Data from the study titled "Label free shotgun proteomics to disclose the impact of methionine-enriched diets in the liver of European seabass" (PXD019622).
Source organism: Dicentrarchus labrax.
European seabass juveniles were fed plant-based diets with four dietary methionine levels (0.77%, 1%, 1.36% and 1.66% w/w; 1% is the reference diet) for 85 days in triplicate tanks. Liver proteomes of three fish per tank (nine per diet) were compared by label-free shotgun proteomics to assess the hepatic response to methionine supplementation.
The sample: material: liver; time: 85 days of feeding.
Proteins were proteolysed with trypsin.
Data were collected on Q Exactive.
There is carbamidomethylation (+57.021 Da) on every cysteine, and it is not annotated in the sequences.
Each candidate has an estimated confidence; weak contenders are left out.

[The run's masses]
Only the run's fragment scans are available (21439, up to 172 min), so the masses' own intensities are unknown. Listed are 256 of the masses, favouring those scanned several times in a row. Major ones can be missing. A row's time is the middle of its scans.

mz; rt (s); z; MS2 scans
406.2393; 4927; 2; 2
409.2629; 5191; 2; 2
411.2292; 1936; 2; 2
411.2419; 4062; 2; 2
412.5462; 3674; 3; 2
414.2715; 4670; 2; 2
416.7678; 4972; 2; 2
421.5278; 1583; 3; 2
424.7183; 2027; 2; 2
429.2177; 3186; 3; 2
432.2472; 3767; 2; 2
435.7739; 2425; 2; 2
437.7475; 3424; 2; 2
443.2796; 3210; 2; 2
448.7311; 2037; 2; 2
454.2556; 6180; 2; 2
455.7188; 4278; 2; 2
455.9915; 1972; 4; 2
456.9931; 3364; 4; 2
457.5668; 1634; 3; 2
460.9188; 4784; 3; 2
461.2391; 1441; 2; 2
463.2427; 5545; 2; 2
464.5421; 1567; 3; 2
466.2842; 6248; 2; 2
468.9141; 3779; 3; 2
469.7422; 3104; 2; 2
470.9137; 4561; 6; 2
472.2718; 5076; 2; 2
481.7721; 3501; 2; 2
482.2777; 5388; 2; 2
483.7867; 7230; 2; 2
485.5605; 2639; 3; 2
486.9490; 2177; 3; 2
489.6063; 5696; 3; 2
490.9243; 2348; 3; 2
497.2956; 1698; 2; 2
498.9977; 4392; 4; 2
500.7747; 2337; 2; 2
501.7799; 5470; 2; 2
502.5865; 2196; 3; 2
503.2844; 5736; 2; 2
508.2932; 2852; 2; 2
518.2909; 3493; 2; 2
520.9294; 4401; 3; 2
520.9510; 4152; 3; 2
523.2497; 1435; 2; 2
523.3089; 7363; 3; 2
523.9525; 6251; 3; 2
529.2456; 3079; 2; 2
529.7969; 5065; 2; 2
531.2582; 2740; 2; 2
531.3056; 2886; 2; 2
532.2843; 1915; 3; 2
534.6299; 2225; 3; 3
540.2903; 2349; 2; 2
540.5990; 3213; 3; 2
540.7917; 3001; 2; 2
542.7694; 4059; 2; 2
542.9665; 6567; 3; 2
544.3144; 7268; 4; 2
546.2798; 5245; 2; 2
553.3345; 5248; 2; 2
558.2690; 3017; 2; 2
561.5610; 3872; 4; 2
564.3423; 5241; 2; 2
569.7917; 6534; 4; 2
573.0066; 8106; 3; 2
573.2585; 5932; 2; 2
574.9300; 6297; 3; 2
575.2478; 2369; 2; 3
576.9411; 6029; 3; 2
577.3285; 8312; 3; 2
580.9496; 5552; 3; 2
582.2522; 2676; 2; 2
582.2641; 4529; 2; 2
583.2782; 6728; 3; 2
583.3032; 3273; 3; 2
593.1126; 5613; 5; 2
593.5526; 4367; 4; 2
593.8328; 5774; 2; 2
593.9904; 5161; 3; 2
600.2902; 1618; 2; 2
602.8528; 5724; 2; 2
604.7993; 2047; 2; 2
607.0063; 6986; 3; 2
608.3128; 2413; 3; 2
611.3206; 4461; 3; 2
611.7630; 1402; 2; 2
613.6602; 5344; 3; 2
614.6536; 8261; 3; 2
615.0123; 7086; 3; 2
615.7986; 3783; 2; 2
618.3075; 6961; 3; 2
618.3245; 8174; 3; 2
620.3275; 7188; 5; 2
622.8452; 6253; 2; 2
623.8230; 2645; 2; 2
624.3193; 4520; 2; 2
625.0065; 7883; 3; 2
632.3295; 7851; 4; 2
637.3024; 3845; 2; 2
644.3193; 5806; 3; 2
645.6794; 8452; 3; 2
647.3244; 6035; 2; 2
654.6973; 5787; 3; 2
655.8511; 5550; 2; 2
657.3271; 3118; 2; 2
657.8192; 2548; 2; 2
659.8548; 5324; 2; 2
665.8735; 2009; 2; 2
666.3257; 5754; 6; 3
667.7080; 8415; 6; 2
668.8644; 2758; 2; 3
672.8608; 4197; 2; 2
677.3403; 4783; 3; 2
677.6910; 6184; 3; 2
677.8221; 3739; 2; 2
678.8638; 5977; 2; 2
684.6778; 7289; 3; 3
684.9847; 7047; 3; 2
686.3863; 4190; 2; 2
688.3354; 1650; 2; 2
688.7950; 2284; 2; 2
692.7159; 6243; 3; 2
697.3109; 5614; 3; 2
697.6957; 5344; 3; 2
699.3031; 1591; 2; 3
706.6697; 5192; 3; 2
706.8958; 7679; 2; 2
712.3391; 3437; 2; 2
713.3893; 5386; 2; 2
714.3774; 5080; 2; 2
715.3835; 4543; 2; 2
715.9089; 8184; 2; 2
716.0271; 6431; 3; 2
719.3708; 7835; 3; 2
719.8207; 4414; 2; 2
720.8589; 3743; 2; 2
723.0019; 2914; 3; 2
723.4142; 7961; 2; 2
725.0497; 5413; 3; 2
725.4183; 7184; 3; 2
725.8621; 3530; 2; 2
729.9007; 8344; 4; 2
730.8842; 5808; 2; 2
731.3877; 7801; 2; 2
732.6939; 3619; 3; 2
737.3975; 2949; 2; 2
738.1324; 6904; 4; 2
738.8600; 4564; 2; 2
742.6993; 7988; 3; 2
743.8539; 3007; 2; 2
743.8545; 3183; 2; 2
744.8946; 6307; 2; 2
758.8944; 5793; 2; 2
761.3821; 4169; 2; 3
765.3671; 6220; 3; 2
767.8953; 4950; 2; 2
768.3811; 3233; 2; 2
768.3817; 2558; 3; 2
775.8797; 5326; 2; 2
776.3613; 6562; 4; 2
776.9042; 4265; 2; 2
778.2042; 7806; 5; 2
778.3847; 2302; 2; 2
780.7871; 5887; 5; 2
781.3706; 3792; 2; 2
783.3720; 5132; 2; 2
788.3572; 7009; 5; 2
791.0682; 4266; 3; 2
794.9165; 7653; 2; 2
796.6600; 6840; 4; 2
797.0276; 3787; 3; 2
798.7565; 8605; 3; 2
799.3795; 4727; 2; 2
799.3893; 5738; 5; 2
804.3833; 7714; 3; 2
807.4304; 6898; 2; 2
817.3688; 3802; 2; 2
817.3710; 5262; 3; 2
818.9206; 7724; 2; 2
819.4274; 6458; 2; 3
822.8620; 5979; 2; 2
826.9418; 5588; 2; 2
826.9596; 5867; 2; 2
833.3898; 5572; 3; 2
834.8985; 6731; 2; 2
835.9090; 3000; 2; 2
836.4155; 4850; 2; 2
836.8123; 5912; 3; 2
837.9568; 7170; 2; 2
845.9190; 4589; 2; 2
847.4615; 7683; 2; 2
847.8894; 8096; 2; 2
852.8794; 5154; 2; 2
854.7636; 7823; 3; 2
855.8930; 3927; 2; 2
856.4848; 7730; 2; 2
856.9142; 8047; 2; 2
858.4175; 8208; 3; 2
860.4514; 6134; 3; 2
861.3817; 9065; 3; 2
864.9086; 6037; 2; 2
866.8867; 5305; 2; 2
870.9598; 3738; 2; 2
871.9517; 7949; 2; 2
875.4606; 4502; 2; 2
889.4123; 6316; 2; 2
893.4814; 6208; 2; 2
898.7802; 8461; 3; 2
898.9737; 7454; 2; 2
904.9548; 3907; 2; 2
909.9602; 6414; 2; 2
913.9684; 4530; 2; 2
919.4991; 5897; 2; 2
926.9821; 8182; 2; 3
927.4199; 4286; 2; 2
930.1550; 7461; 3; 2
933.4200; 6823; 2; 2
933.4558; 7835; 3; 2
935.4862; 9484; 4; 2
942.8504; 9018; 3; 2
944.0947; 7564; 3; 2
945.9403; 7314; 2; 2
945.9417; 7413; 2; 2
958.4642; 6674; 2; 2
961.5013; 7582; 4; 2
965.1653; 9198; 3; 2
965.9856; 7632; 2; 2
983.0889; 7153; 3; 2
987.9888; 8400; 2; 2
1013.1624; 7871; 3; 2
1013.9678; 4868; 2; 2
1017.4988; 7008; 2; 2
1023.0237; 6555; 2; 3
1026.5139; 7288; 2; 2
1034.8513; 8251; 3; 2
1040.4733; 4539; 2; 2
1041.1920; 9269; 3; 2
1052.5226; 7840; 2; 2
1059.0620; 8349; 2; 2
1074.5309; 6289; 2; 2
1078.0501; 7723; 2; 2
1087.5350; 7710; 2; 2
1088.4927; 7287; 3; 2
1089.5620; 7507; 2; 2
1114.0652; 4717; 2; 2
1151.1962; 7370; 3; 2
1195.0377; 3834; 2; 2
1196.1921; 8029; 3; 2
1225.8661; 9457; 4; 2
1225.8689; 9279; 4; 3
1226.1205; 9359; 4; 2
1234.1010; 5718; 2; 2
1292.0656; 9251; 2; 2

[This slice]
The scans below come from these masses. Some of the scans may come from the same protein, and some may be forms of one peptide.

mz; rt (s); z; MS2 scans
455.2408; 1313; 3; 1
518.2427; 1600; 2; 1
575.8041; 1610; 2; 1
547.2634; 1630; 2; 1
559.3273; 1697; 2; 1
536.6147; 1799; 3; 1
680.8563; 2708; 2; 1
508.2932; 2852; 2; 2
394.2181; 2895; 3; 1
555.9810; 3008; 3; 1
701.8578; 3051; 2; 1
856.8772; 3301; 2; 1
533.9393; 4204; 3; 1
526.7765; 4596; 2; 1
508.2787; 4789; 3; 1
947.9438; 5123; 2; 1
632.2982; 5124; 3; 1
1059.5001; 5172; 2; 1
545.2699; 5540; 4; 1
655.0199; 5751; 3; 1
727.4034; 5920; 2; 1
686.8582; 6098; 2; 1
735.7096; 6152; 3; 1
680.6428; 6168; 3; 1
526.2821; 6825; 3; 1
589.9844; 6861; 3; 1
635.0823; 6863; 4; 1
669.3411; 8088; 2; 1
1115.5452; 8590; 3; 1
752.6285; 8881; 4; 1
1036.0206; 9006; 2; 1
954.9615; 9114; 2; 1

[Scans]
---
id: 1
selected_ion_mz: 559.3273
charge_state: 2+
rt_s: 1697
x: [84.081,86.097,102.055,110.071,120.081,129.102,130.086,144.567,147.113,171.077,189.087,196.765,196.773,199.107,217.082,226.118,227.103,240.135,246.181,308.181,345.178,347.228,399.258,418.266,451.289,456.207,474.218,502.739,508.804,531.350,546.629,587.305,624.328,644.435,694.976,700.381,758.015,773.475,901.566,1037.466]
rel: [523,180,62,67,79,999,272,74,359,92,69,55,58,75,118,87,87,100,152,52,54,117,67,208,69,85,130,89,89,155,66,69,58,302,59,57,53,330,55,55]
Peak assignments: 147.113 = y1 +K | 246.181 = y2 +V | 347.228 = y3 +T | 418.266 = y4 +A | 531.350 = y5 +I | 644.435 = y6 +L | 773.475 = y7 +E | 901.566 = y8 +K | 451.289 = y8^2+ | 508.804 = y9^2+ +D | 217.082 = b2 +TD | 345.178 = b3 +K | 474.218 = b4 +E | 587.305 = b5 +L | 700.381 = b6 +I | 129.102 = y1-H2O | 130.086 = y1-NH3 | 456.207 = b4-H2O | 189.087 = a2 | 399.258 = internal LIAT | 84.081 = K-NH3 immonium | 86.097 = L/I immonium | 102.055 = E immonium
Candidates, best first:
  TDKELIATVK [secure, 99%]
Source protein: Flotillin (LOC127363465, A0A8P4KI06)

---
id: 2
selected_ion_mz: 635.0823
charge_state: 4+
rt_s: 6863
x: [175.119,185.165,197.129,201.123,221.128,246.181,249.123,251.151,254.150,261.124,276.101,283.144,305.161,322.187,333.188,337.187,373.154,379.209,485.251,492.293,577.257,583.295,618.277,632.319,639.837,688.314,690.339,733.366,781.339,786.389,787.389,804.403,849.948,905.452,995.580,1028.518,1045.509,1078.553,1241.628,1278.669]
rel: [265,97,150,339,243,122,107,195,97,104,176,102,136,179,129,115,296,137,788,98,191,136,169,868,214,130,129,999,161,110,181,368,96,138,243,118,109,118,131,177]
Peak assignments: 175.119 = y1 +R | 322.187 = y2 +F | 485.251 = y3 +Y | 632.319 = y4 +F | 733.366 = y5 +T | 804.403 = y6 +A | 905.452 = y7 +T | 201.123 = b2 +SL | 688.314 = b6 | 787.389 = b7 +V | 1028.518 = b9 +LQ | 583.295 = b10^2+ +H | 1278.669 = b11 +L | 639.837 = b11^2+ | 305.161 = y2-NH3 | 786.389 = y6-H2O | 1045.509 = y9-H2O | 1241.628 = y11-H2O | 197.129 = internal PV | 221.128 = internal TF-CO | 249.123 = internal TF | 251.151 = internal HL | 254.150 = internal PVG | 379.209 = internal LQH | 492.293 = internal LQHL
Candidates, best first:
  SLKDEDVLQHLPVGTTATFYFR [secure, 99%]
Source protein: Very-long-chain enoyl-CoA reductase (tecrb, A0A8P4G4A5)

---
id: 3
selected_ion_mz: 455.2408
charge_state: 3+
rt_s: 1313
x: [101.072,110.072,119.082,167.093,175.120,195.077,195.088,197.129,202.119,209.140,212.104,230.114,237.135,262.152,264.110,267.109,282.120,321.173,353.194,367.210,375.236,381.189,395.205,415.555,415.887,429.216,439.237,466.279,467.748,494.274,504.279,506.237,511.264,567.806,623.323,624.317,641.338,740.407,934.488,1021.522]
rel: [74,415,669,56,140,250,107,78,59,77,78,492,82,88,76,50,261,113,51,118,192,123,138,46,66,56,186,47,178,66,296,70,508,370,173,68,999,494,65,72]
Peak assignments: 175.120 = y1 +R | 262.152 = y2 +S | 375.236 = y3 +L | 504.279 = y4 +E | 641.338 = y5 +H | 321.173 = y5^2+ | 740.407 = y6 +V | 439.237 = y7^2+ +H | 934.488 = y8 +G | 467.748 = y8^2+ | 1021.522 = y9 +S | 511.264 = y9^2+ | 567.806 = y10^2+ +I | 230.114 = b2 +TQ | 624.317 = b6 | 623.323 = y5-H2O | 212.104 = b2-H2O | 202.119 = a2 | 167.093 = internal GH-CO | 195.088 = internal GH | 209.140 = internal HV-CO | 237.135 = internal HV | 264.110 = internal SGH-H2O | 267.109 = internal HE | 282.120 = internal SGH | 381.189 = internal SGHV | 395.205 = internal ISGH | 101.072 = Q immonium | 110.072 = H immonium
Candidates, best first:
  TQISGHVHELSR [secure, 99%]
Source protein: Phenylalanine-4-hydroxylase (pah, A0A8C4NXA4)

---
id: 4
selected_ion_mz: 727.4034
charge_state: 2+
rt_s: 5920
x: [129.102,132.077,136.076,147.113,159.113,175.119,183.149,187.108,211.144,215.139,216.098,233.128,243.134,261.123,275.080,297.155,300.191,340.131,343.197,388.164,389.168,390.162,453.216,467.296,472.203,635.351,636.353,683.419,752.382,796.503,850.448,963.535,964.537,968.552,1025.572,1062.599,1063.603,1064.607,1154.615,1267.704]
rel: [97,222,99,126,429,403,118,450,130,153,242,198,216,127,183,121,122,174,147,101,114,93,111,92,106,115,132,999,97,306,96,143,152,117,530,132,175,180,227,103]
Peak assignments: 175.119 = y1 +R | 683.419 = y6 | 796.503 = y7 +I | 968.552 = y9 +GD | 1025.572 = y10 +G | 1154.615 = y11 +E | 1267.704 = y12 +L | 187.108 = b2 +SV | 300.191 = b3 +L | 159.113 = a2 | 183.149 = internal IP-CO | 211.144 = internal IP | 215.139 = internal LE-CO | 243.134 = internal LE
Candidates, best first:
  SVLEGGDIPLQGLR [secure, 99%]
Source protein: Sorbin and SH3 domain-containing protein 1 (A0A8P4JUU5)

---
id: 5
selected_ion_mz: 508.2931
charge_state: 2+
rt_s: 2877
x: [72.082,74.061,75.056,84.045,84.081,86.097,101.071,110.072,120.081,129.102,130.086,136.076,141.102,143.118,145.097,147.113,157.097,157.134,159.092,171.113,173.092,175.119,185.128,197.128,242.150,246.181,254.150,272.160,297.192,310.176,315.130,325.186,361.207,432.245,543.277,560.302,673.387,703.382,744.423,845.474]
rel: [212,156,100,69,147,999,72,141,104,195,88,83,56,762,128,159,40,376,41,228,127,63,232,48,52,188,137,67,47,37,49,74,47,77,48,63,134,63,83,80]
Peak assignments: 147.113 = y1 +K | 246.181 = y2 +V | 361.207 = y3 +D | 432.245 = y4 +A | 560.302 = y5 +Q | 673.387 = y6 +L | 744.423 = y7 +A | 845.474 = y8 +T | 171.113 = b2 +GI | 272.160 = b3 +T | 129.102 = y1-H2O | 130.086 = y1-NH3 | 543.277 = y5-NH3 | 254.150 = b3-H2O | 325.186 = b4-H2O | 143.118 = a2 | 145.097 = internal TA-CO | 157.134 = internal AL-CO | 173.092 = internal TA | 185.128 = internal AL | 242.150 = internal LQ | 315.130 = internal QAD | 72.082 = V immonium | 74.061 = T immonium | 84.045 = Q-NH3 immonium | 84.081 = K-NH3 immonium | 86.097 = L/I immonium | 101.071 = Q immonium
Candidates, best first:
  GITALQADVK [secure, 99%]
Source protein: Polyribonucleotide nucleotidyltransferase 1, mitochondrial (LOC127379393, A0A8P4GA33)

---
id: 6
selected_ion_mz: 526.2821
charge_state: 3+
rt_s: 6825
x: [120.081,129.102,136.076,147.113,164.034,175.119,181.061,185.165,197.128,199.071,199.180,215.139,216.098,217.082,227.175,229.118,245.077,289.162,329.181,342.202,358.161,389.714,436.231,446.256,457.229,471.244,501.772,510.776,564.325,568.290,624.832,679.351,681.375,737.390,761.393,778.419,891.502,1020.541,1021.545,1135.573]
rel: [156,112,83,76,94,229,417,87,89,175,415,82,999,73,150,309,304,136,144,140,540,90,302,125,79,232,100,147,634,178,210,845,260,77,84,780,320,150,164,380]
Peak assignments: 175.119 = y1 +R | 289.162 = y2 +N | 436.231 = y3 +F | 564.325 = y4 +K | 679.351 = y5 +D | 778.419 = y6 +V | 389.714 = y6^2+ | 891.502 = y7 +L | 446.256 = y7^2+ | 1020.541 = y8 +E | 510.776 = y8^2+ | 1135.573 = y9 +D | 568.290 = y9^2+ | 624.832 = y10^2+ +L | 681.375 = y11^2+ +L | 216.098 = b2 +SQ | 329.181 = b3 +L | 761.393 = y6-NH3 | 501.772 = y8-H2O^2+ | 199.071 = b2-NH3 | 199.180 = internal LL-CO | 217.082 = internal DE-CO | 227.175 = internal LL | 229.118 = internal LD | 245.077 = internal DE | 342.202 = internal LLD | 358.161 = internal LDE | 457.229 = internal DELV | 471.244 = internal LLDE | 120.081 = F immonium | 1021.545 = y8 isotope
Candidates, best first:
  SQLLDELVDKFNR [secure, 99%]
Source protein: Cohesin subunit SA (stag2b, A0A8C4F5E3)

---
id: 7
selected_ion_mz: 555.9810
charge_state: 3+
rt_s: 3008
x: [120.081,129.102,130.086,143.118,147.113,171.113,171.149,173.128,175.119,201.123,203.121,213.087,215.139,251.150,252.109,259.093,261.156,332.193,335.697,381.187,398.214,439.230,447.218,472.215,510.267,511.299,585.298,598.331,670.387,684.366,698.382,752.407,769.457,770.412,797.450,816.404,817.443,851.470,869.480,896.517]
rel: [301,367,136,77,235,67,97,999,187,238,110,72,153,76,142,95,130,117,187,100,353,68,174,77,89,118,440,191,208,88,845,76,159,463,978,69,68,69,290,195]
Peak assignments: 147.113 = y1 +K | 261.156 = y2 +N | 398.214 = y3 +H | 511.299 = y4 +I | 598.331 = y5 +S | 770.412 = y7 +AT | 869.480 = y8 +V | 472.215 = b4 | 585.298 = b5 +L | 698.382 = b6 +I | 797.450 = b7 +V | 896.517 = b8 +V | 129.102 = y1-H2O | 130.086 = y1-NH3 | 381.187 = y3-NH3 | 752.407 = y7-H2O | 851.470 = y8-H2O | 670.387 = a6 | 769.457 = a7 | 143.118 = internal VA-CO | 171.113 = internal VA | 173.128 = internal SI-CO | 201.123 = internal SI | 251.150 = internal IH | 252.109 = internal HN | 439.230 = internal TSIH
Candidates, best first:
  ADRELIVVATSIHNK [secure, 99%]
Source protein: Carboxymuconolactone decarboxylase-like domain-containing protein (si:ch211-175m2.5, A0A8C4F960)

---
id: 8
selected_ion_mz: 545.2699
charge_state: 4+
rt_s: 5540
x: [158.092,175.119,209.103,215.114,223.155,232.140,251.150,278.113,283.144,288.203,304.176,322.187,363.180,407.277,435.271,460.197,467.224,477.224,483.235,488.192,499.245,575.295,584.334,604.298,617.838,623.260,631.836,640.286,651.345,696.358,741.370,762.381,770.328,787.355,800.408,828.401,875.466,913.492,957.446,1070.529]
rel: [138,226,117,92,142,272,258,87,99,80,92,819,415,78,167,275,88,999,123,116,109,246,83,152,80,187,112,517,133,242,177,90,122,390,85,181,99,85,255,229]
Peak assignments: 175.119 = y1 +R | 232.140 = y2 +G | 363.180 = y3 +M | 477.224 = y4 +N | 640.286 = y5 +Y | 787.355 = y6 +F | 322.187 = b3 +LAH | 435.271 = b4 +L | 651.345 = b6 +TD | 575.295 = b10^2+ | 631.836 = b11^2+ +L | 696.358 = b12^2+ +E | 158.092 = y1-NH3 | 215.114 = y2-NH3 | 460.197 = y4-NH3 | 623.260 = y5-NH3 | 770.328 = y6-NH3 | 304.176 = b3-H2O | 407.277 = a4 | 209.103 = internal AH | 223.155 = internal HL-CO | 251.150 = internal HL | 278.113 = internal YN | 467.224 = internal HLTD | 499.245 = internal MRPN
Candidates, best first:
  LAHLTDMRPNLEFYNMGR [secure, 99%]
Source protein: Carboxymuconolactone decarboxylase-like domain-containing protein (si:ch211-175m2.5, A0A8C4F960)

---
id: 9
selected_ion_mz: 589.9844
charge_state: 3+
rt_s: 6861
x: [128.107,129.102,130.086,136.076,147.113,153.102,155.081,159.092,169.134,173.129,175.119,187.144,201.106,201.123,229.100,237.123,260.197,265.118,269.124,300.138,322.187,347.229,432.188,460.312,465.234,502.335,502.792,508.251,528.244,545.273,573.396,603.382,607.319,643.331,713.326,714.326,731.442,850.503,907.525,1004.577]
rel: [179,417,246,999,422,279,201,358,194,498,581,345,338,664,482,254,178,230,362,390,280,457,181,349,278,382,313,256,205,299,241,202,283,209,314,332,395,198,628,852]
Peak assignments: 147.113 = y1 +K | 260.197 = y2 +I | 347.229 = y3 +S | 460.312 = y4 +I | 573.396 = y5 +L | 850.503 = y7 +NY | 907.525 = y8 +G | 1004.577 = y9 +P | 502.792 = y9^2+ | 201.123 = b2 +VT | 465.234 = b4 +YT | 129.102 = y1-H2O | 130.086 = y1-NH3 | 173.129 = a2 | 155.081 = internal PG | 201.106 = internal PM-CO | 229.100 = internal PM | 237.123 = internal TY-CO | 265.118 = internal TY | 269.124 = internal PGN | 300.138 = internal PMA | 432.188 = internal PGNY | 545.273 = internal PGNYL | 136.076 = Y immonium
Candidates, best first:
  VTYTPMAPGNYLISIK [secure, 99%]
Source protein: Calponin-homology (CH) domain-containing protein (A0A8C4I1L6)

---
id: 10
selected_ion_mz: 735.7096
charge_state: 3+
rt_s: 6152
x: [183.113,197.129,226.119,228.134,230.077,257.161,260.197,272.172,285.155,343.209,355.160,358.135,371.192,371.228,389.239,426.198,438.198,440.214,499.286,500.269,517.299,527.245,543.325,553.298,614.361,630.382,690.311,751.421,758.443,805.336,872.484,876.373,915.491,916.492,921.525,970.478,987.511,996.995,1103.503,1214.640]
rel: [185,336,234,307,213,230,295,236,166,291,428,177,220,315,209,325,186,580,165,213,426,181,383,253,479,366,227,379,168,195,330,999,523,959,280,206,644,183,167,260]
Peak assignments: none made
Candidates, best first: unidentified

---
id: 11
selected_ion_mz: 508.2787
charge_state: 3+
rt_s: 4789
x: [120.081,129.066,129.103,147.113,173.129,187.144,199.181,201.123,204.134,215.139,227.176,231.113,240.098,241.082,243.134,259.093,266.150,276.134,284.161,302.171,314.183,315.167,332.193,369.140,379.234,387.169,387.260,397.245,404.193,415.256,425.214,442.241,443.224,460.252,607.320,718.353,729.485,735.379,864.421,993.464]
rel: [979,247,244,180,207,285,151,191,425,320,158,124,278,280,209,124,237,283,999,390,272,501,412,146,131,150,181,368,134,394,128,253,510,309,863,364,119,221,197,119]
Peak assignments: none made
Candidates, best first: unknown

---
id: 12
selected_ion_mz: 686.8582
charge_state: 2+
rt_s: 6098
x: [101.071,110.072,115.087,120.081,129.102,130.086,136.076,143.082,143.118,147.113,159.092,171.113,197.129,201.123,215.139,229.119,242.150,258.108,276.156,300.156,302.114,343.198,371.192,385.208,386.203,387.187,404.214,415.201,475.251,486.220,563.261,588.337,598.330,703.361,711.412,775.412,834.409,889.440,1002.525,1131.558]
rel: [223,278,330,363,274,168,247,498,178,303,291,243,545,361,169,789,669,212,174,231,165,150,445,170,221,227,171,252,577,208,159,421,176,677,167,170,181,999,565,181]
Peak assignments: 147.113 = y1 +K | 276.156 = y2 +E | 404.214 = y3 +Q | 475.251 = y4 +A | 588.337 = y5 +I | 703.361 = y6 +D | 889.440 = y7 +W | 1002.525 = y8 +L | 1131.558 = y9 +E | 143.082 = b2 +AA | 242.150 = b3 +V | 371.192 = b4 +E | 129.102 = y1-H2O | 130.086 = y1-NH3 | 386.203 = y3-H2O | 387.187 = y3-NH3 | 115.087 = a2 | 343.198 = a4 | 143.118 = internal AV-CO | 171.113 = internal AV | 201.123 = internal VE-CO | 229.119 = internal VE | 258.108 = internal QE | 300.156 = internal AVE | 302.114 = internal WD | 415.201 = internal LWD | 101.071 = Q immonium | 159.092 = W immonium
Candidates, best first:
  AAVELWDIAQEK [secure, 99%]
Source protein: Biliverdin reductase A (blvra, A0A8P4KFS8)

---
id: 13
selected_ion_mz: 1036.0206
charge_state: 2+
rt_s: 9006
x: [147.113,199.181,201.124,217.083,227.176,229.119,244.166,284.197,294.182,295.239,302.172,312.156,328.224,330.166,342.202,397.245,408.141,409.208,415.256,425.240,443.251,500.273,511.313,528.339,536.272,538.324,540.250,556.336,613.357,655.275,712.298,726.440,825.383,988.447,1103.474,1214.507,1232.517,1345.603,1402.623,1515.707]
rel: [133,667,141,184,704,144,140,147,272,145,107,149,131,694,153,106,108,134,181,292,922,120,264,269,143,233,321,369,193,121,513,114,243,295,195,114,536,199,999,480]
Peak assignments: 147.113 = y1 +K | 294.182 = y2 +F | 409.208 = y3 +D | 540.250 = y4 +M | 655.275 = y5 +D | 712.298 = y6 +G | 825.383 = y7 +L | 988.447 = y8 +Y | 1103.474 = y9 +D | 1232.517 = y10 +E | 1345.603 = y11 +I | 1402.623 = y12 +G | 1515.707 = y13 +L | 227.176 = b2 +LL | 328.224 = b3 +T | 443.251 = b4 +D | 556.336 = b5 +I | 726.440 = b7 +LG | 1214.507 = y10-H2O | 425.240 = b4-H2O | 538.324 = b5-H2O | 199.181 = a2 | 415.256 = a4 | 528.339 = a5 | 201.124 = internal DI-CO | 217.083 = internal TD | 229.119 = internal DI | 284.197 = internal ILG | 312.156 = internal LTD-H2O | 330.166 = internal LTD | 342.202 = internal DIL | 408.141 = internal EDY
Candidates, best first:
  LLTDILGIEDYLGDMDFK [secure, 99%]
Source protein: Polyribonucleotide nucleotidyltransferase 1, mitochondrial (LOC127379393, A0A8P4GA33)

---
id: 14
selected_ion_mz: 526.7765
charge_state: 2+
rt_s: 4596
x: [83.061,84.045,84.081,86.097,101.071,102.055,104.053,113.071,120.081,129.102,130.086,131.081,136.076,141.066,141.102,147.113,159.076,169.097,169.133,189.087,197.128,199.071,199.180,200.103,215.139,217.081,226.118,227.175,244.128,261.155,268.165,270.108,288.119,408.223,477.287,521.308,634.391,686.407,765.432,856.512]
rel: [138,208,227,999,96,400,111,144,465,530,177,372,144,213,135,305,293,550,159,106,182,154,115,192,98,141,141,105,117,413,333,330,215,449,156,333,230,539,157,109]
Peak assignments: 147.113 = y1 +K | 261.155 = y2 +N | 408.223 = y3 +F | 521.308 = y4 +L | 634.391 = y5 +L | 765.432 = y6 +M | 159.076 = b2 +AS | 288.119 = b3 +E | 129.102 = y1-H2O | 130.086 = y1-NH3 | 244.128 = y2-NH3 | 141.066 = b2-H2O | 270.108 = b3-H2O | 131.081 = a2 | 189.087 = internal SE-CO | 199.071 = internal SE-H2O | 199.180 = internal LL-CO | 217.081 = internal SE | 227.175 = internal LL | 84.045 = E-H2O immonium | 84.081 = K-NH3 immonium | 86.097 = L/I immonium | 102.055 = E immonium | 104.053 = M immonium | 120.081 = F immonium
Candidates, best first:
  ASEMLLFNK [secure, 99%]
Source protein: ACB domain-containing protein (eci2, A0A8P4KHU5)

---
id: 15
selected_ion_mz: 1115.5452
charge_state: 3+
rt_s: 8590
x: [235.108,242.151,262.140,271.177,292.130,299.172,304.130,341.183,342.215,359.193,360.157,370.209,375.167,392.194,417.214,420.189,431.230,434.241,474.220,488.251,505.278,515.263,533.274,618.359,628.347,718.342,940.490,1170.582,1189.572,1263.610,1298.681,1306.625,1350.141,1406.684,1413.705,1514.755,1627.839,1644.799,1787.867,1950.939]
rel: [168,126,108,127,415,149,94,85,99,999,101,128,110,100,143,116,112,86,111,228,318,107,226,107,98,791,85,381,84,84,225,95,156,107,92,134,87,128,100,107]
Peak assignments: 262.140 = y2 +DK | 359.193 = y3 +P | 474.220 = y4 +D | 718.342 = y6 +PF | 1170.582 = y10 | 1298.681 = y11 +K | 1413.705 = y12 +D | 1514.755 = y13 +T | 1627.839 = y14 +L | 1787.867 = y15 +C | 1950.939 = y16 +Y | 1189.572 = y20^2+ | 1306.625 = y22^2+ +SF | 1350.141 = y23^2+ +S | 1406.684 = y24^2+ +L | 235.108 = b2 +AY | 292.130 = b3 +G | 420.189 = b5 +AG | 533.274 = b6 +L | 341.183 = y3-H2O | 515.263 = b6-H2O | 628.347 = b7-H2O | 392.194 = a5 | 505.278 = a6 | 242.151 = internal LQ | 299.172 = internal GAGL | 360.157 = internal PFD
Candidates, best first:
  AYGAGLLSSFGELQYCLTDKPNLQPFDPDK [secure, 99%]
Source protein: Phenylalanine-4-hydroxylase (pah, A0A8C4NXA4)

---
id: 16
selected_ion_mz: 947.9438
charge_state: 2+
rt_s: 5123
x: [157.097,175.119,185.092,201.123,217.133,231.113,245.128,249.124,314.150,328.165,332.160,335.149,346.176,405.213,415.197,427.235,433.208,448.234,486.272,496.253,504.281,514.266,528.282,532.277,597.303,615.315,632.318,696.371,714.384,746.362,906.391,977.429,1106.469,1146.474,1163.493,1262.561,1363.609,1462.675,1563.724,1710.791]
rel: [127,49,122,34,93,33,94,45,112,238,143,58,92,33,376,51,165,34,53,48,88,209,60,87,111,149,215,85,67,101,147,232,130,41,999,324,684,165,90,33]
Peak assignments: 175.119 = y1 +R | 335.149 = y2 +C | 448.234 = y3 +L | 632.318 = y5 +PS | 746.362 = y6 +N | 906.391 = y7 +C | 977.429 = y8 +A | 1106.469 = y9 +E | 1163.493 = y10 +G | 1262.561 = y11 +V | 1363.609 = y12 +T | 1462.675 = y13 +V | 1563.724 = y14 +T | 1710.791 = y15 +F | 185.092 = b2 +SP | 332.160 = b3 +F | 433.208 = b4 +T | 532.277 = b5 +V | 1146.474 = y10-NH3 | 314.150 = b3-H2O | 415.197 = b4-H2O | 514.266 = b5-H2O | 615.315 = b6-H2O | 714.384 = b7-H2O | 157.097 = a2 | 405.213 = a4 | 504.281 = a5 | 201.123 = internal TV | 217.133 = internal PF-CO | 231.113 = internal FT-H2O | 245.128 = internal PF | 249.124 = internal FT | 328.165 = internal PFT-H2O | 346.176 = internal PFT
Candidates, best first:
  SPFTVTVGEACNPSLCR [secure, 99%]
Source protein: Calponin-homology (CH) domain-containing protein (A0A8C4I1L6)

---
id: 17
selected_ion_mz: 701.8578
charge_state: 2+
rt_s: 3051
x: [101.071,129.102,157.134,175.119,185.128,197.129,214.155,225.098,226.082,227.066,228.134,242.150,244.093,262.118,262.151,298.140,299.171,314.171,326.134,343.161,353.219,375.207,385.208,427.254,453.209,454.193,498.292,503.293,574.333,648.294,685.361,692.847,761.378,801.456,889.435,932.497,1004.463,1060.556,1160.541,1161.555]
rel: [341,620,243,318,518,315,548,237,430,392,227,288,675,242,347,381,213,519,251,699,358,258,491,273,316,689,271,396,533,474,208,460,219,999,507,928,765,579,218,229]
Peak assignments: none made
Candidates, best first: no peptide assigned

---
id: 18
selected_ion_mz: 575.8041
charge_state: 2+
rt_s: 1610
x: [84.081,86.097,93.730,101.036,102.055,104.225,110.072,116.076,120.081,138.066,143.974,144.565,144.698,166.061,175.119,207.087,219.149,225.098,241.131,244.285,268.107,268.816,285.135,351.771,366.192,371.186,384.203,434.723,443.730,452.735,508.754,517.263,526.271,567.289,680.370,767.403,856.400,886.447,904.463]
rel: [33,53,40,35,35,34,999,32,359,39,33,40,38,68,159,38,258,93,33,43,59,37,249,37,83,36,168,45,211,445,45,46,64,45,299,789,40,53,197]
Peak assignments: 175.119 = y1 +R | 680.370 = y5 | 767.403 = y6 +S | 904.463 = y7 +H | 452.735 = y7^2+ | 526.271 = y8^2+ +F | 384.203 = b3 +VFH | 886.447 = y7-H2O | 443.730 = y7-H2O^2+ | 517.263 = y8-H2O^2+ | 366.192 = b3-H2O | 219.149 = a2 | 567.289 = prec-NH3^2+ | 207.087 = internal HS-H2O | 225.098 = internal HS | 285.135 = internal FH | 86.097 = L/I immonium | 110.072 = H immonium | 120.081 = F immonium
Candidates, best first:
  VFHSTQYIR [secure, 99%]
Source protein: Phenylalanine-4-hydroxylase (pah, A0A8C4NXA4)

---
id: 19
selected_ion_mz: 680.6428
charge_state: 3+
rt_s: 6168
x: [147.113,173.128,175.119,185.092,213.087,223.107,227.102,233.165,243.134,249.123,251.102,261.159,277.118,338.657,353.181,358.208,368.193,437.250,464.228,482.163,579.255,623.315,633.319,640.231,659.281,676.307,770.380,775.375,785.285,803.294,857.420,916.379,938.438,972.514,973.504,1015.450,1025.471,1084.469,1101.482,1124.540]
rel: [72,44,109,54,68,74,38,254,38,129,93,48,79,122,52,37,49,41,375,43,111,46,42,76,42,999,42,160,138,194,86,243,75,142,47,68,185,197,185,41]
Peak assignments: 175.119 = y1 +R | 464.228 = y4 +MTG | 579.255 = y5 +D | 676.307 = y6 +P | 338.657 = y6^2+ | 775.375 = y7 +V | 938.438 = y8 +Y | 1025.471 = y9 +S | 1124.540 = y10 +V | 482.163 = b4 | 640.231 = b6 +GT | 803.294 = b7 +Y | 916.379 = b8 +L | 1015.450 = b9 +V | 659.281 = y6-NH3 | 785.285 = b7-H2O | 1084.469 = b10-H2O | 185.092 = internal PD-CO | 213.087 = internal PD | 223.107 = internal SY-CO | 251.102 = internal SY
Candidates, best first:
  DNHDGTYLVSYVPDMTGR [secure, 99%]
Source protein: Calponin-homology (CH) domain-containing protein (A0A8C4I1L6)

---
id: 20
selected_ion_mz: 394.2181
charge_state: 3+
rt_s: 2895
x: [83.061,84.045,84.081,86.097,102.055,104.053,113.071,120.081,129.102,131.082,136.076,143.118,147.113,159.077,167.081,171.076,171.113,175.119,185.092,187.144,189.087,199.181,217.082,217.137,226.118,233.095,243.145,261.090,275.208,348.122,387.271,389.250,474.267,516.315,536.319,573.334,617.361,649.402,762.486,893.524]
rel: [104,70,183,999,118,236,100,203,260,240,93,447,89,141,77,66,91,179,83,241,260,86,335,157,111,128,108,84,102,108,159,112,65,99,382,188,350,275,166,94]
Compared with scan 14, this peptide measures about 128.09 Da heavier. Recurring here: that scan's b2 and y1. Moved by the same mass: that scan's y2 to 389.250 (y3 here), y3 to 536.319 (y4 here), y4 to 649.402 (y5 here), y5 to 762.486 (y6 here), y6 to 893.524 (y7 here).
Peak assignments: 147.113 = y1 +K | 275.208 = y2 +K | 389.250 = y3 +N | 536.319 = y4 +F | 649.402 = y5 +L | 762.486 = y6 +L | 893.524 = y7 +M | 159.077 = b2 +AS | 129.102 = y1-H2O | 131.082 = a2 | 189.087 = internal SE-CO | 217.082 = internal SE | 233.095 = internal EM-CO | 243.145 = internal NK | 261.090 = internal EM | 348.122 = internal SEM | 84.045 = E-H2O immonium | 84.081 = K-NH3 immonium | 86.097 = L/I immonium | 102.055 = E immonium | 104.053 = M immonium | 120.081 = F immonium
Candidates, best first:
  ASEMLLFNKK [secure, 99%]
Source protein: ACB domain-containing protein (eci2, A0A8P4KHU5)

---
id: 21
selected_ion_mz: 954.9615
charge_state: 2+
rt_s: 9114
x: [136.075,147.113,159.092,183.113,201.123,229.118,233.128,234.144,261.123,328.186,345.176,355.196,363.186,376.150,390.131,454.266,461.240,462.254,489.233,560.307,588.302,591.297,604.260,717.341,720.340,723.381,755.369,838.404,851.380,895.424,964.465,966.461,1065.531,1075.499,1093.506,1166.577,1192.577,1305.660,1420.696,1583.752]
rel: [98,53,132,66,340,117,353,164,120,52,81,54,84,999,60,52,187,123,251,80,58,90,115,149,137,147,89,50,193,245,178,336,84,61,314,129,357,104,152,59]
Peak assignments: 147.113 = y1 +K | 234.144 = y2 +S | 363.186 = y3 +E | 462.254 = y4 +V | 591.297 = y5 +E | 720.340 = y6 +E | 851.380 = y7 +M | 964.465 = y8 +L | 1093.506 = y9 +E | 1192.577 = y10 +V | 1305.660 = y11 +I | 1420.696 = y12 +D | 1583.752 = y13 +Y | 229.118 = b2 +DL | 489.233 = b4 +PY | 604.260 = b5 +D | 717.341 = b6 +I | 345.176 = y3-H2O | 1075.499 = y9-H2O | 201.123 = a2 | 461.240 = a4 | 233.128 = internal PY-CO | 261.123 = internal PY | 328.186 = internal DIV | 376.150 = internal PYD | 390.131 = internal MEE | 588.302 = internal PYDIV | 136.075 = Y immonium
Candidates, best first:
  DLPYDIVELMEEVESK [secure, 99%]
Source protein: Carboxymuconolactone decarboxylase-like domain-containing protein (si:ch211-175m2.5, A0A8C4F960)

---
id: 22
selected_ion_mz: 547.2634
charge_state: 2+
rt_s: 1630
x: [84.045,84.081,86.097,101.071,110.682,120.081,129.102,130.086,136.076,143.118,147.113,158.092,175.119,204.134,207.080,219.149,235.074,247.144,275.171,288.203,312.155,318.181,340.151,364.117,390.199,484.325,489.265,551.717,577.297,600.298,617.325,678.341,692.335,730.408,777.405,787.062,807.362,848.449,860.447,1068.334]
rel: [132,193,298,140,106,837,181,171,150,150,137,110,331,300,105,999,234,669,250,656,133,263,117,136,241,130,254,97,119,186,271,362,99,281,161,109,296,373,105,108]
Peak assignments: 147.113 = y1 +K | 204.134 = y2 +G | 275.171 = y3 +A | 390.199 = y4 +D | 489.265 = y5 +V | 617.325 = y6 +Q | 730.408 = y7 +L | 235.074 = b2 +M[Oxidation]S | 364.117 = b3 +E | 129.102 = y1-H2O | 130.086 = y1-NH3 | 600.298 = y6-NH3 | 207.080 = a2 | 84.045 = E-H2O immonium | 84.081 = K-NH3 immonium | 86.097 = L/I immonium | 101.071 = Q immonium
Candidates, best first:
  M[Oxidation]SELQVDAGK [secure, 99%]
Source protein: threonine--tRNA ligase (A0A8C4H8M9)
Apparently also in the isolation window: FVAVTSSNAAK, charge 2, m/z 547.80; its peaks: 247.144 = b2 | 318.181 = b3 | 577.297 = y6 | 678.341 = y7 | 777.405 = y8 | 848.449 = y9

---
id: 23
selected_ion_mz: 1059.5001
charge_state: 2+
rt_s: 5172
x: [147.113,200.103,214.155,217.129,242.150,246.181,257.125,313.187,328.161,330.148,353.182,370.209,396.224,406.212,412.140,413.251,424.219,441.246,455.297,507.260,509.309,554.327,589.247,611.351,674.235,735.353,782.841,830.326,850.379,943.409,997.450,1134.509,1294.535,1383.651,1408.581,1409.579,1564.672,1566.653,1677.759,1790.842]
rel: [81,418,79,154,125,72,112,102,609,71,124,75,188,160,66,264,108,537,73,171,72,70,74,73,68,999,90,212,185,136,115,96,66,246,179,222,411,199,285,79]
Peak assignments: 147.113 = y1 +K | 246.181 = y2 +V | 406.212 = y3 +C | 507.260 = y4 +T | 735.353 = y6 +PM | 850.379 = y7 +D | 997.450 = y8 +F | 1134.509 = y9 +H | 1294.535 = y10 +C | 1408.581 = y11 +N | 1564.672 = y13 +GV | 782.841 = y13^2+ | 1677.759 = y14 +I | 1790.842 = y15 +I | 200.103 = b3 +AGA | 328.161 = b4 +Q | 441.246 = b5 +I | 554.327 = b6 +I | 611.351 = b7 +G | 1383.651 = b13 | 424.219 = b5-NH3 | 413.251 = a5 | 214.155 = internal QI-CO | 242.150 = internal QI | 257.125 = internal GAQ | 313.187 = internal AQI | 330.148 = internal PMT | 370.209 = internal GAQI | 412.140 = internal NCH | 589.247 = internal PMTCV | 1409.579 = y11 isotope
Candidates, best first:
  AGAQIIGVNCHFDPMTCVK [secure, 99%]
Source protein: Hcy-binding domain-containing protein (A0A8C4IDY6)

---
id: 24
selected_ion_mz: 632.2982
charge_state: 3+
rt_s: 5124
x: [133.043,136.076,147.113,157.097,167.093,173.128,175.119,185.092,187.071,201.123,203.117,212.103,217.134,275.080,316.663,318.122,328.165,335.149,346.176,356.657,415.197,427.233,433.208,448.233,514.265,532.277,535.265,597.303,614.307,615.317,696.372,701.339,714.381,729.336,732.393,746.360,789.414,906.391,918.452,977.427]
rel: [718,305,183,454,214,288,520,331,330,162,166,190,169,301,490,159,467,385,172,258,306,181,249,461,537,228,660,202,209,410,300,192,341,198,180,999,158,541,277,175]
The same neutral mass as scan 16, in a different charge state and at about the same time. Shared peaks include that scan's b4, b5, y1, y2, y3, y6, y7 and y8.
Peak assignments: 175.119 = y1 +R | 335.149 = y2 +C | 448.233 = y3 +L | 535.265 = y4 +S | 316.663 = y5^2+ +P | 746.360 = y6 +N | 906.391 = y7 +C | 977.427 = y8 +A | 185.092 = b2 +SP | 433.208 = b4 +FT | 532.277 = b5 +V | 732.393 = b7 +TV | 789.414 = b8 +G | 918.452 = b9 +E | 318.122 = y2-NH3 | 614.307 = y5-H2O | 729.336 = y6-NH3 | 415.197 = b4-H2O | 514.265 = b5-H2O | 615.317 = b6-H2O | 714.381 = b7-H2O | 157.097 = a2 | 173.128 = internal TV-CO | 187.071 = internal GE | 201.123 = internal TV | 212.103 = internal NP | 275.080 = internal CN | 328.165 = internal PFT-H2O | 346.176 = internal PFT | 133.043 = C(cam) immonium
Candidates, best first:
  SPFTVTVGEACNPSLCR [secure, 99%]
Source protein: Calponin-homology (CH) domain-containing protein (A0A8C4I1L6)

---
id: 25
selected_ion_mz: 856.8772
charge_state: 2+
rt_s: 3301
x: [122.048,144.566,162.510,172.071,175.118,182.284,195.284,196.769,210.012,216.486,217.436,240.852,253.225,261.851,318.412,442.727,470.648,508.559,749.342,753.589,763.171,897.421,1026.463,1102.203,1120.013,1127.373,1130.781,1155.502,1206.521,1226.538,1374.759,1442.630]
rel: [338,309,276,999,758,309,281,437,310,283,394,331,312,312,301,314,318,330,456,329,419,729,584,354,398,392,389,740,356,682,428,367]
Peak assignments: 175.118 = y1 +R | 897.421 = y7 | 1026.463 = y8 +E | 1155.502 = y9 +E | 1226.538 = y10 +A | 172.071 = b2 +GN
Candidates, best first:
  GNVSEAEECYNTALR [secure, 99%]
Source protein: UDP-N-acetylglucosamine--peptide N-acetylglucosaminyltransferase 110 kDa subunit (A0A8C4EMH2)

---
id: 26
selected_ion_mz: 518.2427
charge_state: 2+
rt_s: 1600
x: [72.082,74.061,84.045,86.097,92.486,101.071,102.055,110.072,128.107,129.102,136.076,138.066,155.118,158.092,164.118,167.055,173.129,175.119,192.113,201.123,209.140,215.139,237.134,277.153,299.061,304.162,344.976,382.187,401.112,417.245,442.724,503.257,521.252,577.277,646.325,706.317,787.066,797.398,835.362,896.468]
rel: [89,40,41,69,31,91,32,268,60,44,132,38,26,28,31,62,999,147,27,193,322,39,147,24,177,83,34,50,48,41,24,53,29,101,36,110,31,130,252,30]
Peak assignments: 175.119 = y1 +R | 304.162 = y2 +E | 417.245 = y3 +I | 577.277 = y4 +C | 706.317 = y5 +E | 835.362 = y6 +E | 201.123 = b2 +TV | 158.092 = y1-NH3 | 74.061 = a1 | 173.129 = a2 | 72.082 = V immonium | 84.045 = E-H2O immonium | 86.097 = L/I immonium | 102.055 = E immonium
Candidates, best first:
  TVEECIER [secure, 99%]
Source protein: threonine--tRNA ligase (A0A8C4H8M9)

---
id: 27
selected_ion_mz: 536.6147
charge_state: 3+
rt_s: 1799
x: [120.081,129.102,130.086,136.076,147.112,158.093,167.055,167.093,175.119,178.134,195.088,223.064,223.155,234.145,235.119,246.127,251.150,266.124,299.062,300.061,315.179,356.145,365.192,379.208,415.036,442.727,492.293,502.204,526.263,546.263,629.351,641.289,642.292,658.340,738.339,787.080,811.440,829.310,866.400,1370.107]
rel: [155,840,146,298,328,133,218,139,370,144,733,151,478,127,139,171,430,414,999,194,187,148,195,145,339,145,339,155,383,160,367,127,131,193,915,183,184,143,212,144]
Peak assignments: 175.119 = y1 +R | 526.263 = y4 +TSY | 641.289 = y5 +D | 738.339 = y6 +P | 866.400 = y7 +Q | 251.150 = b2 +HI | 492.293 = b4 +IQ | 629.351 = b5 +H | 315.179 = b5^2+ | 158.093 = y1-NH3 | 223.155 = a2 | 379.208 = internal IQH | 136.076 = Y immonium
Candidates, best first:
  HIIQHLQPDTSYR [secure, 99%]
Source protein: Fibronectin type-III domain-containing protein 3A (A0A8C4INW9)

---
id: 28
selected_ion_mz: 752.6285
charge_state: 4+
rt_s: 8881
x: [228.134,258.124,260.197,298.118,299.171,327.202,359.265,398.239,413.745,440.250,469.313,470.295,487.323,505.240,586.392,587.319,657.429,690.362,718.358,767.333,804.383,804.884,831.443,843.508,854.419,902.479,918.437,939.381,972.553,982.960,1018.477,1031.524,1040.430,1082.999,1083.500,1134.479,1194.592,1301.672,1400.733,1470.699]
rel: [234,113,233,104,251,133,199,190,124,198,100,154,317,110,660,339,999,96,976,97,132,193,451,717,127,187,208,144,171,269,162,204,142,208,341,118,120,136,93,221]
Peak assignments: 260.197 = y2 +LK | 359.265 = y3 +V | 487.323 = y4 +Q | 586.392 = y5 +V | 657.429 = y6 +A | 843.508 = y7 +W | 972.553 = y8 +E | 1301.672 = y11 +EEA | 1400.733 = y12 +V | 718.358 = b6 | 831.443 = b7 +I | 902.479 = b8 +A | 1031.524 = b9 +E | 1194.592 = b10 +Y | 1470.699 = b12 +FE | 804.383 = b13^2+ +H | 918.437 = b15^2+ +VE | 982.960 = b16^2+ +E | 1018.477 = b17^2+ +A | 1082.999 = b18^2+ +E | 469.313 = y4-H2O | 470.295 = y4-NH3 | 413.745 = y7-NH3^2+ | 228.134 = internal VQ | 258.124 = internal WA | 299.171 = internal AVQ | 327.202 = internal VQV | 398.239 = internal AVQV | 804.884 = b13^2+ isotope | 1083.500 = b18^2+ isotope
Candidates, best first:
  KDVDFLIAEYFEHVEEAEWAVQVLK [probable, 90%]
Source protein: a variant or close relative of Hcy-binding domain-containing protein (A0A8C4IDY6)

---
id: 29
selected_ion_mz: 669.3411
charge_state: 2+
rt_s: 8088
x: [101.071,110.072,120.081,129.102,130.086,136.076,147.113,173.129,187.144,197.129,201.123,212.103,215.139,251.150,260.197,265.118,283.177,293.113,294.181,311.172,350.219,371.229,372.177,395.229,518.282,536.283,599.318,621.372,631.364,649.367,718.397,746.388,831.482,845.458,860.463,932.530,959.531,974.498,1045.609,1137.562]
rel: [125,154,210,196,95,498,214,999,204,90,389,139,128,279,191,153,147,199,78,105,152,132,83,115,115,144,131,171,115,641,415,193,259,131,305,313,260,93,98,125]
Peak assignments: 147.113 = y1 +K | 294.181 = y2 +F | 395.229 = y3 +T | 599.318 = y5 +GF | 746.388 = y6 +F | 845.458 = y7 +V | 974.498 = y8 +E | 1137.562 = y9 +Y | 201.123 = b2 +TV | 129.102 = y1-H2O | 130.086 = y1-NH3 | 173.129 = a2 | 120.081 = F immonium | 136.076 = Y immonium
Candidates, best first:
  TVYEVFGFTFK [secure, 99%]
Source protein: threonine--tRNA ligase (A0A8C4H8M9)

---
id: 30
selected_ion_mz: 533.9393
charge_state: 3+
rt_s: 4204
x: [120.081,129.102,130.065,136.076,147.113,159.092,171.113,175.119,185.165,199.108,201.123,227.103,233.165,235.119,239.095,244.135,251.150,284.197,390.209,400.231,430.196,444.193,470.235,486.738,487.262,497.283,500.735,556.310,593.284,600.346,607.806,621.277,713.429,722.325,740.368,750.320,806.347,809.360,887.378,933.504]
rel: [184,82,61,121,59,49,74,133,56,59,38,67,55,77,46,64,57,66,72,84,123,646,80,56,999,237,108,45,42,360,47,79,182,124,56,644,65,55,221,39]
Peak assignments: 175.119 = y1 +R | 390.209 = y4 +ASG | 487.262 = y5 +P | 244.135 = y5^2+ | 600.346 = y6 +L | 713.429 = y7 +L | 621.277 = b4 | 750.320 = b5 +E | 887.378 = b6 +H | 444.193 = b6^2+ | 500.735 = b7^2+ +L | 470.235 = y5-NH3 | 593.284 = a4 | 722.325 = a5 | 251.150 = internal HL | 136.076 = Y immonium | 159.092 = W immonium
Candidates, best first:
  RDYWEHLLPASGR [secure, 99%]
Source protein: Hcy-binding domain-containing protein (A0A8C4IDY6)

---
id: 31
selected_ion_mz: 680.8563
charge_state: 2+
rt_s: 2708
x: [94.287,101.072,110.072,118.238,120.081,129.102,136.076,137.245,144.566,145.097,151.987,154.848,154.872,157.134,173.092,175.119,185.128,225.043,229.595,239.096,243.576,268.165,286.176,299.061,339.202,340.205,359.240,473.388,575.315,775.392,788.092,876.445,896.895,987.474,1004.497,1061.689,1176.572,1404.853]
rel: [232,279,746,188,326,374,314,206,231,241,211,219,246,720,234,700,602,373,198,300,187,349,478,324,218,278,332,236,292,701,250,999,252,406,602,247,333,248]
Peak assignments: 175.119 = y1 +R | 359.240 = y3 +AI | 575.315 = y5 +TD | 775.392 = y7 +AE | 876.445 = y8 +T | 1004.497 = y9 +Q | 185.128 = b2 +AL | 286.176 = b3 +T | 987.474 = y9-NH3 | 268.165 = b3-H2O | 339.202 = b4-H2O | 157.134 = a2 | 145.097 = internal TA-CO | 173.092 = internal TA | 101.072 = Q immonium
Candidates, best first:
  ALTAQTAETDAIR [secure, 99%]
Source protein: EARP complex and GARP complex interacting protein 1 (eipr1, A0A8C4ESV9)

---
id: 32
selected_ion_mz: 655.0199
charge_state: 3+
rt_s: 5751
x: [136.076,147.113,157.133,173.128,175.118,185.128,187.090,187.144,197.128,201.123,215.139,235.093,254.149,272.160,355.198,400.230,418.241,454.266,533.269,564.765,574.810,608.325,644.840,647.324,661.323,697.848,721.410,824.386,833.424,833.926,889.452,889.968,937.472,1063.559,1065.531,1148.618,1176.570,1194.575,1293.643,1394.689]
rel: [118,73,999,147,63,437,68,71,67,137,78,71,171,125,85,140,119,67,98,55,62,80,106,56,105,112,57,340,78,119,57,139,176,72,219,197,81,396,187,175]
Peak assignments: 147.113 = y1 +K | 418.241 = y3 +RD | 533.269 = y4 +D | 661.323 = y5 +Q | 824.386 = y6 +Y | 937.472 = y7 +I | 1065.531 = y8 +Q | 1194.575 = y9 +E | 1293.643 = y10 +V | 647.324 = y10^2+ | 1394.689 = y11 +T | 697.848 = y11^2+ | 833.424 = y14^2+ +GTL | 889.968 = y15^2+ +L | 185.128 = b2 +AI | 400.230 = y3-H2O | 1176.570 = y9-H2O | 157.133 = a2 | 173.128 = internal TV-CO | 187.144 = internal TL-CO | 197.128 = internal TL-H2O | 201.123 = internal TV | 215.139 = internal TL | 254.149 = internal LGT-H2O | 272.160 = internal LGT | 136.076 = Y immonium | 833.926 = y14^2+ isotope
Candidates, best first:
  AILGTLTVEQIYQDRDK [secure, 99%]
Source protein: Flotillin (LOC127363465, A0A8P4KI06)

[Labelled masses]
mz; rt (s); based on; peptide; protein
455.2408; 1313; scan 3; TQISGHVHELSR; pah
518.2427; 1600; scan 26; TVEECIER; threonine--tRNA ligase (A0A8C4H8M9)
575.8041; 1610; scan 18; VFHSTQYIR; pah
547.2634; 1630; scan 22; M[Oxidation]SELQVDAGK; threonine--tRNA ligase (A0A8C4H8M9)
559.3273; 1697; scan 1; TDKELIATVK; Flotillin (A0A8P4KI06)
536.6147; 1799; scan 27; HIIQHLQPDTSYR; Fibronectin type-III domain-containing protein 3A (A0A8C4INW9)
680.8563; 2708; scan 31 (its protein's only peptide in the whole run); ALTAQTAETDAIR; eipr1 (rests on one peptide)
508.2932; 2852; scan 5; GITALQADVK; Polyribonucleotide nucleotidyltransferase 1, mitochondrial (A0A8P4GA33)
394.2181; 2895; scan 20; ASEMLLFNKK; eci2
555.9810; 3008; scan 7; ADRELIVVATSIHNK; si:ch211-175m2.5
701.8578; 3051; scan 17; unassigned; -
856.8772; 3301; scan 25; GNVSEAEECYNTALR; UDP-N-acetylglucosamine--peptide N-acetylglucosaminyltransferase 110 kDa subunit (A0A8C4EMH2)
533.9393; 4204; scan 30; RDYWEHLLPASGR; Hcy-binding domain-containing protein (A0A8C4IDY6)
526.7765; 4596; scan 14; ASEMLLFNK; eci2
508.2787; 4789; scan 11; unassigned; -
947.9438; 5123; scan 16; SPFTVTVGEACNPSLCR; Calponin-homology (CH) domain-containing protein (A0A8C4I1L6)
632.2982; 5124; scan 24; SPFTVTVGEACNPSLCR; Calponin-homology (CH) domain-containing protein (A0A8C4I1L6)
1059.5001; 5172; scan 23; AGAQIIGVNCHFDPMTCVK; Hcy-binding domain-containing protein (A0A8C4IDY6)
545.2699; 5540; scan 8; LAHLTDMRPNLEFYNMGR; si:ch211-175m2.5
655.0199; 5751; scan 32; AILGTLTVEQIYQDRDK; Flotillin (A0A8P4KI06)
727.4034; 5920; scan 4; SVLEGGDIPLQGLR; Sorbin and SH3 domain-containing protein 1 (A0A8P4JUU5)
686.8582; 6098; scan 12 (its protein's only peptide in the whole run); AAVELWDIAQEK; blvra (rests on one peptide)
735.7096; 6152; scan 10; unassigned; -
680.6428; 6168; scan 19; DNHDGTYLVSYVPDMTGR; Calponin-homology (CH) domain-containing protein (A0A8C4I1L6)
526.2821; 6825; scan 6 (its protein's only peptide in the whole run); SQLLDELVDKFNR; stag2b (rests on one peptide)
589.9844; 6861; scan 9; VTYTPMAPGNYLISIK; Calponin-homology (CH) domain-containing protein (A0A8C4I1L6)
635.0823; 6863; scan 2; SLKDEDVLQHLPVGTTATFYFR; tecrb
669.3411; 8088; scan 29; TVYEVFGFTFK; threonine--tRNA ligase (A0A8C4H8M9)
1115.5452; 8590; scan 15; AYGAGLLSSFGELQYCLTDKPNLQPFDPDK; pah
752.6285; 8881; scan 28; KDVDFLIAEYFEHVEEAEWAVQVLK; a variant or close relative of Hcy-binding domain-containing protein (A0A8C4IDY6)
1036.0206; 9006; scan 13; LLTDILGIEDYLGDMDFK; Polyribonucleotide nucleotidyltransferase 1, mitochondrial (A0A8P4GA33)
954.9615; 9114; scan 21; DLPYDIVELMEEVESK; si:ch211-175m2.5

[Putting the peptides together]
- Scans 1 and 32: 2 peptides of Flotillin (LOC127363465, A0A8P4KI06). These scans cover residues 158-174 and 323-332 of its 475 residues.
- Scans 3, 15 and 18: 3 peptides of Phenylalanine-4-hydroxylase (pah, A0A8C4NXA4). These scans cover residues 108-119, 270-278 and 350-379 of its 460 residues.
- Scans 5 and 13: 2 peptides of Polyribonucleotide nucleotidyltransferase 1, mitochondrial (LOC127379393, A0A8P4GA33). These scans cover residues 516-533 and 540-549 of its 771 residues.
- Scans 7, 8 and 21: 3 peptides of Carboxymuconolactone decarboxylase-like domain-containing protein (si:ch211-175m2.5, A0A8C4F960). These scans cover residues 63-78, 117-131 and 219-236 of its 251 residues.
- Scans 9, 16, 19 and 24: 3 peptides of Calponin-homology (CH) domain-containing protein (A0A8C4I1L6). These scans cover residues 468-484, 1506-1523 and 2393-2408 of its 2552 residues.
- Scans 14 and 20: 2 peptides of ACB domain-containing protein (eci2, A0A8P4KHU5). These scans cover residues 300-309 of its 398 residues.
- Scans 22, 26 and 29: 3 peptides of threonine--tRNA ligase (A0A8C4H8M9). These scans cover residues 1-10, 477-487 and 693-700 of its 716 residues.
- Scans 23, 28 and 30: 3 peptides of Hcy-binding domain-containing protein (A0A8C4IDY6) or of its close relatives.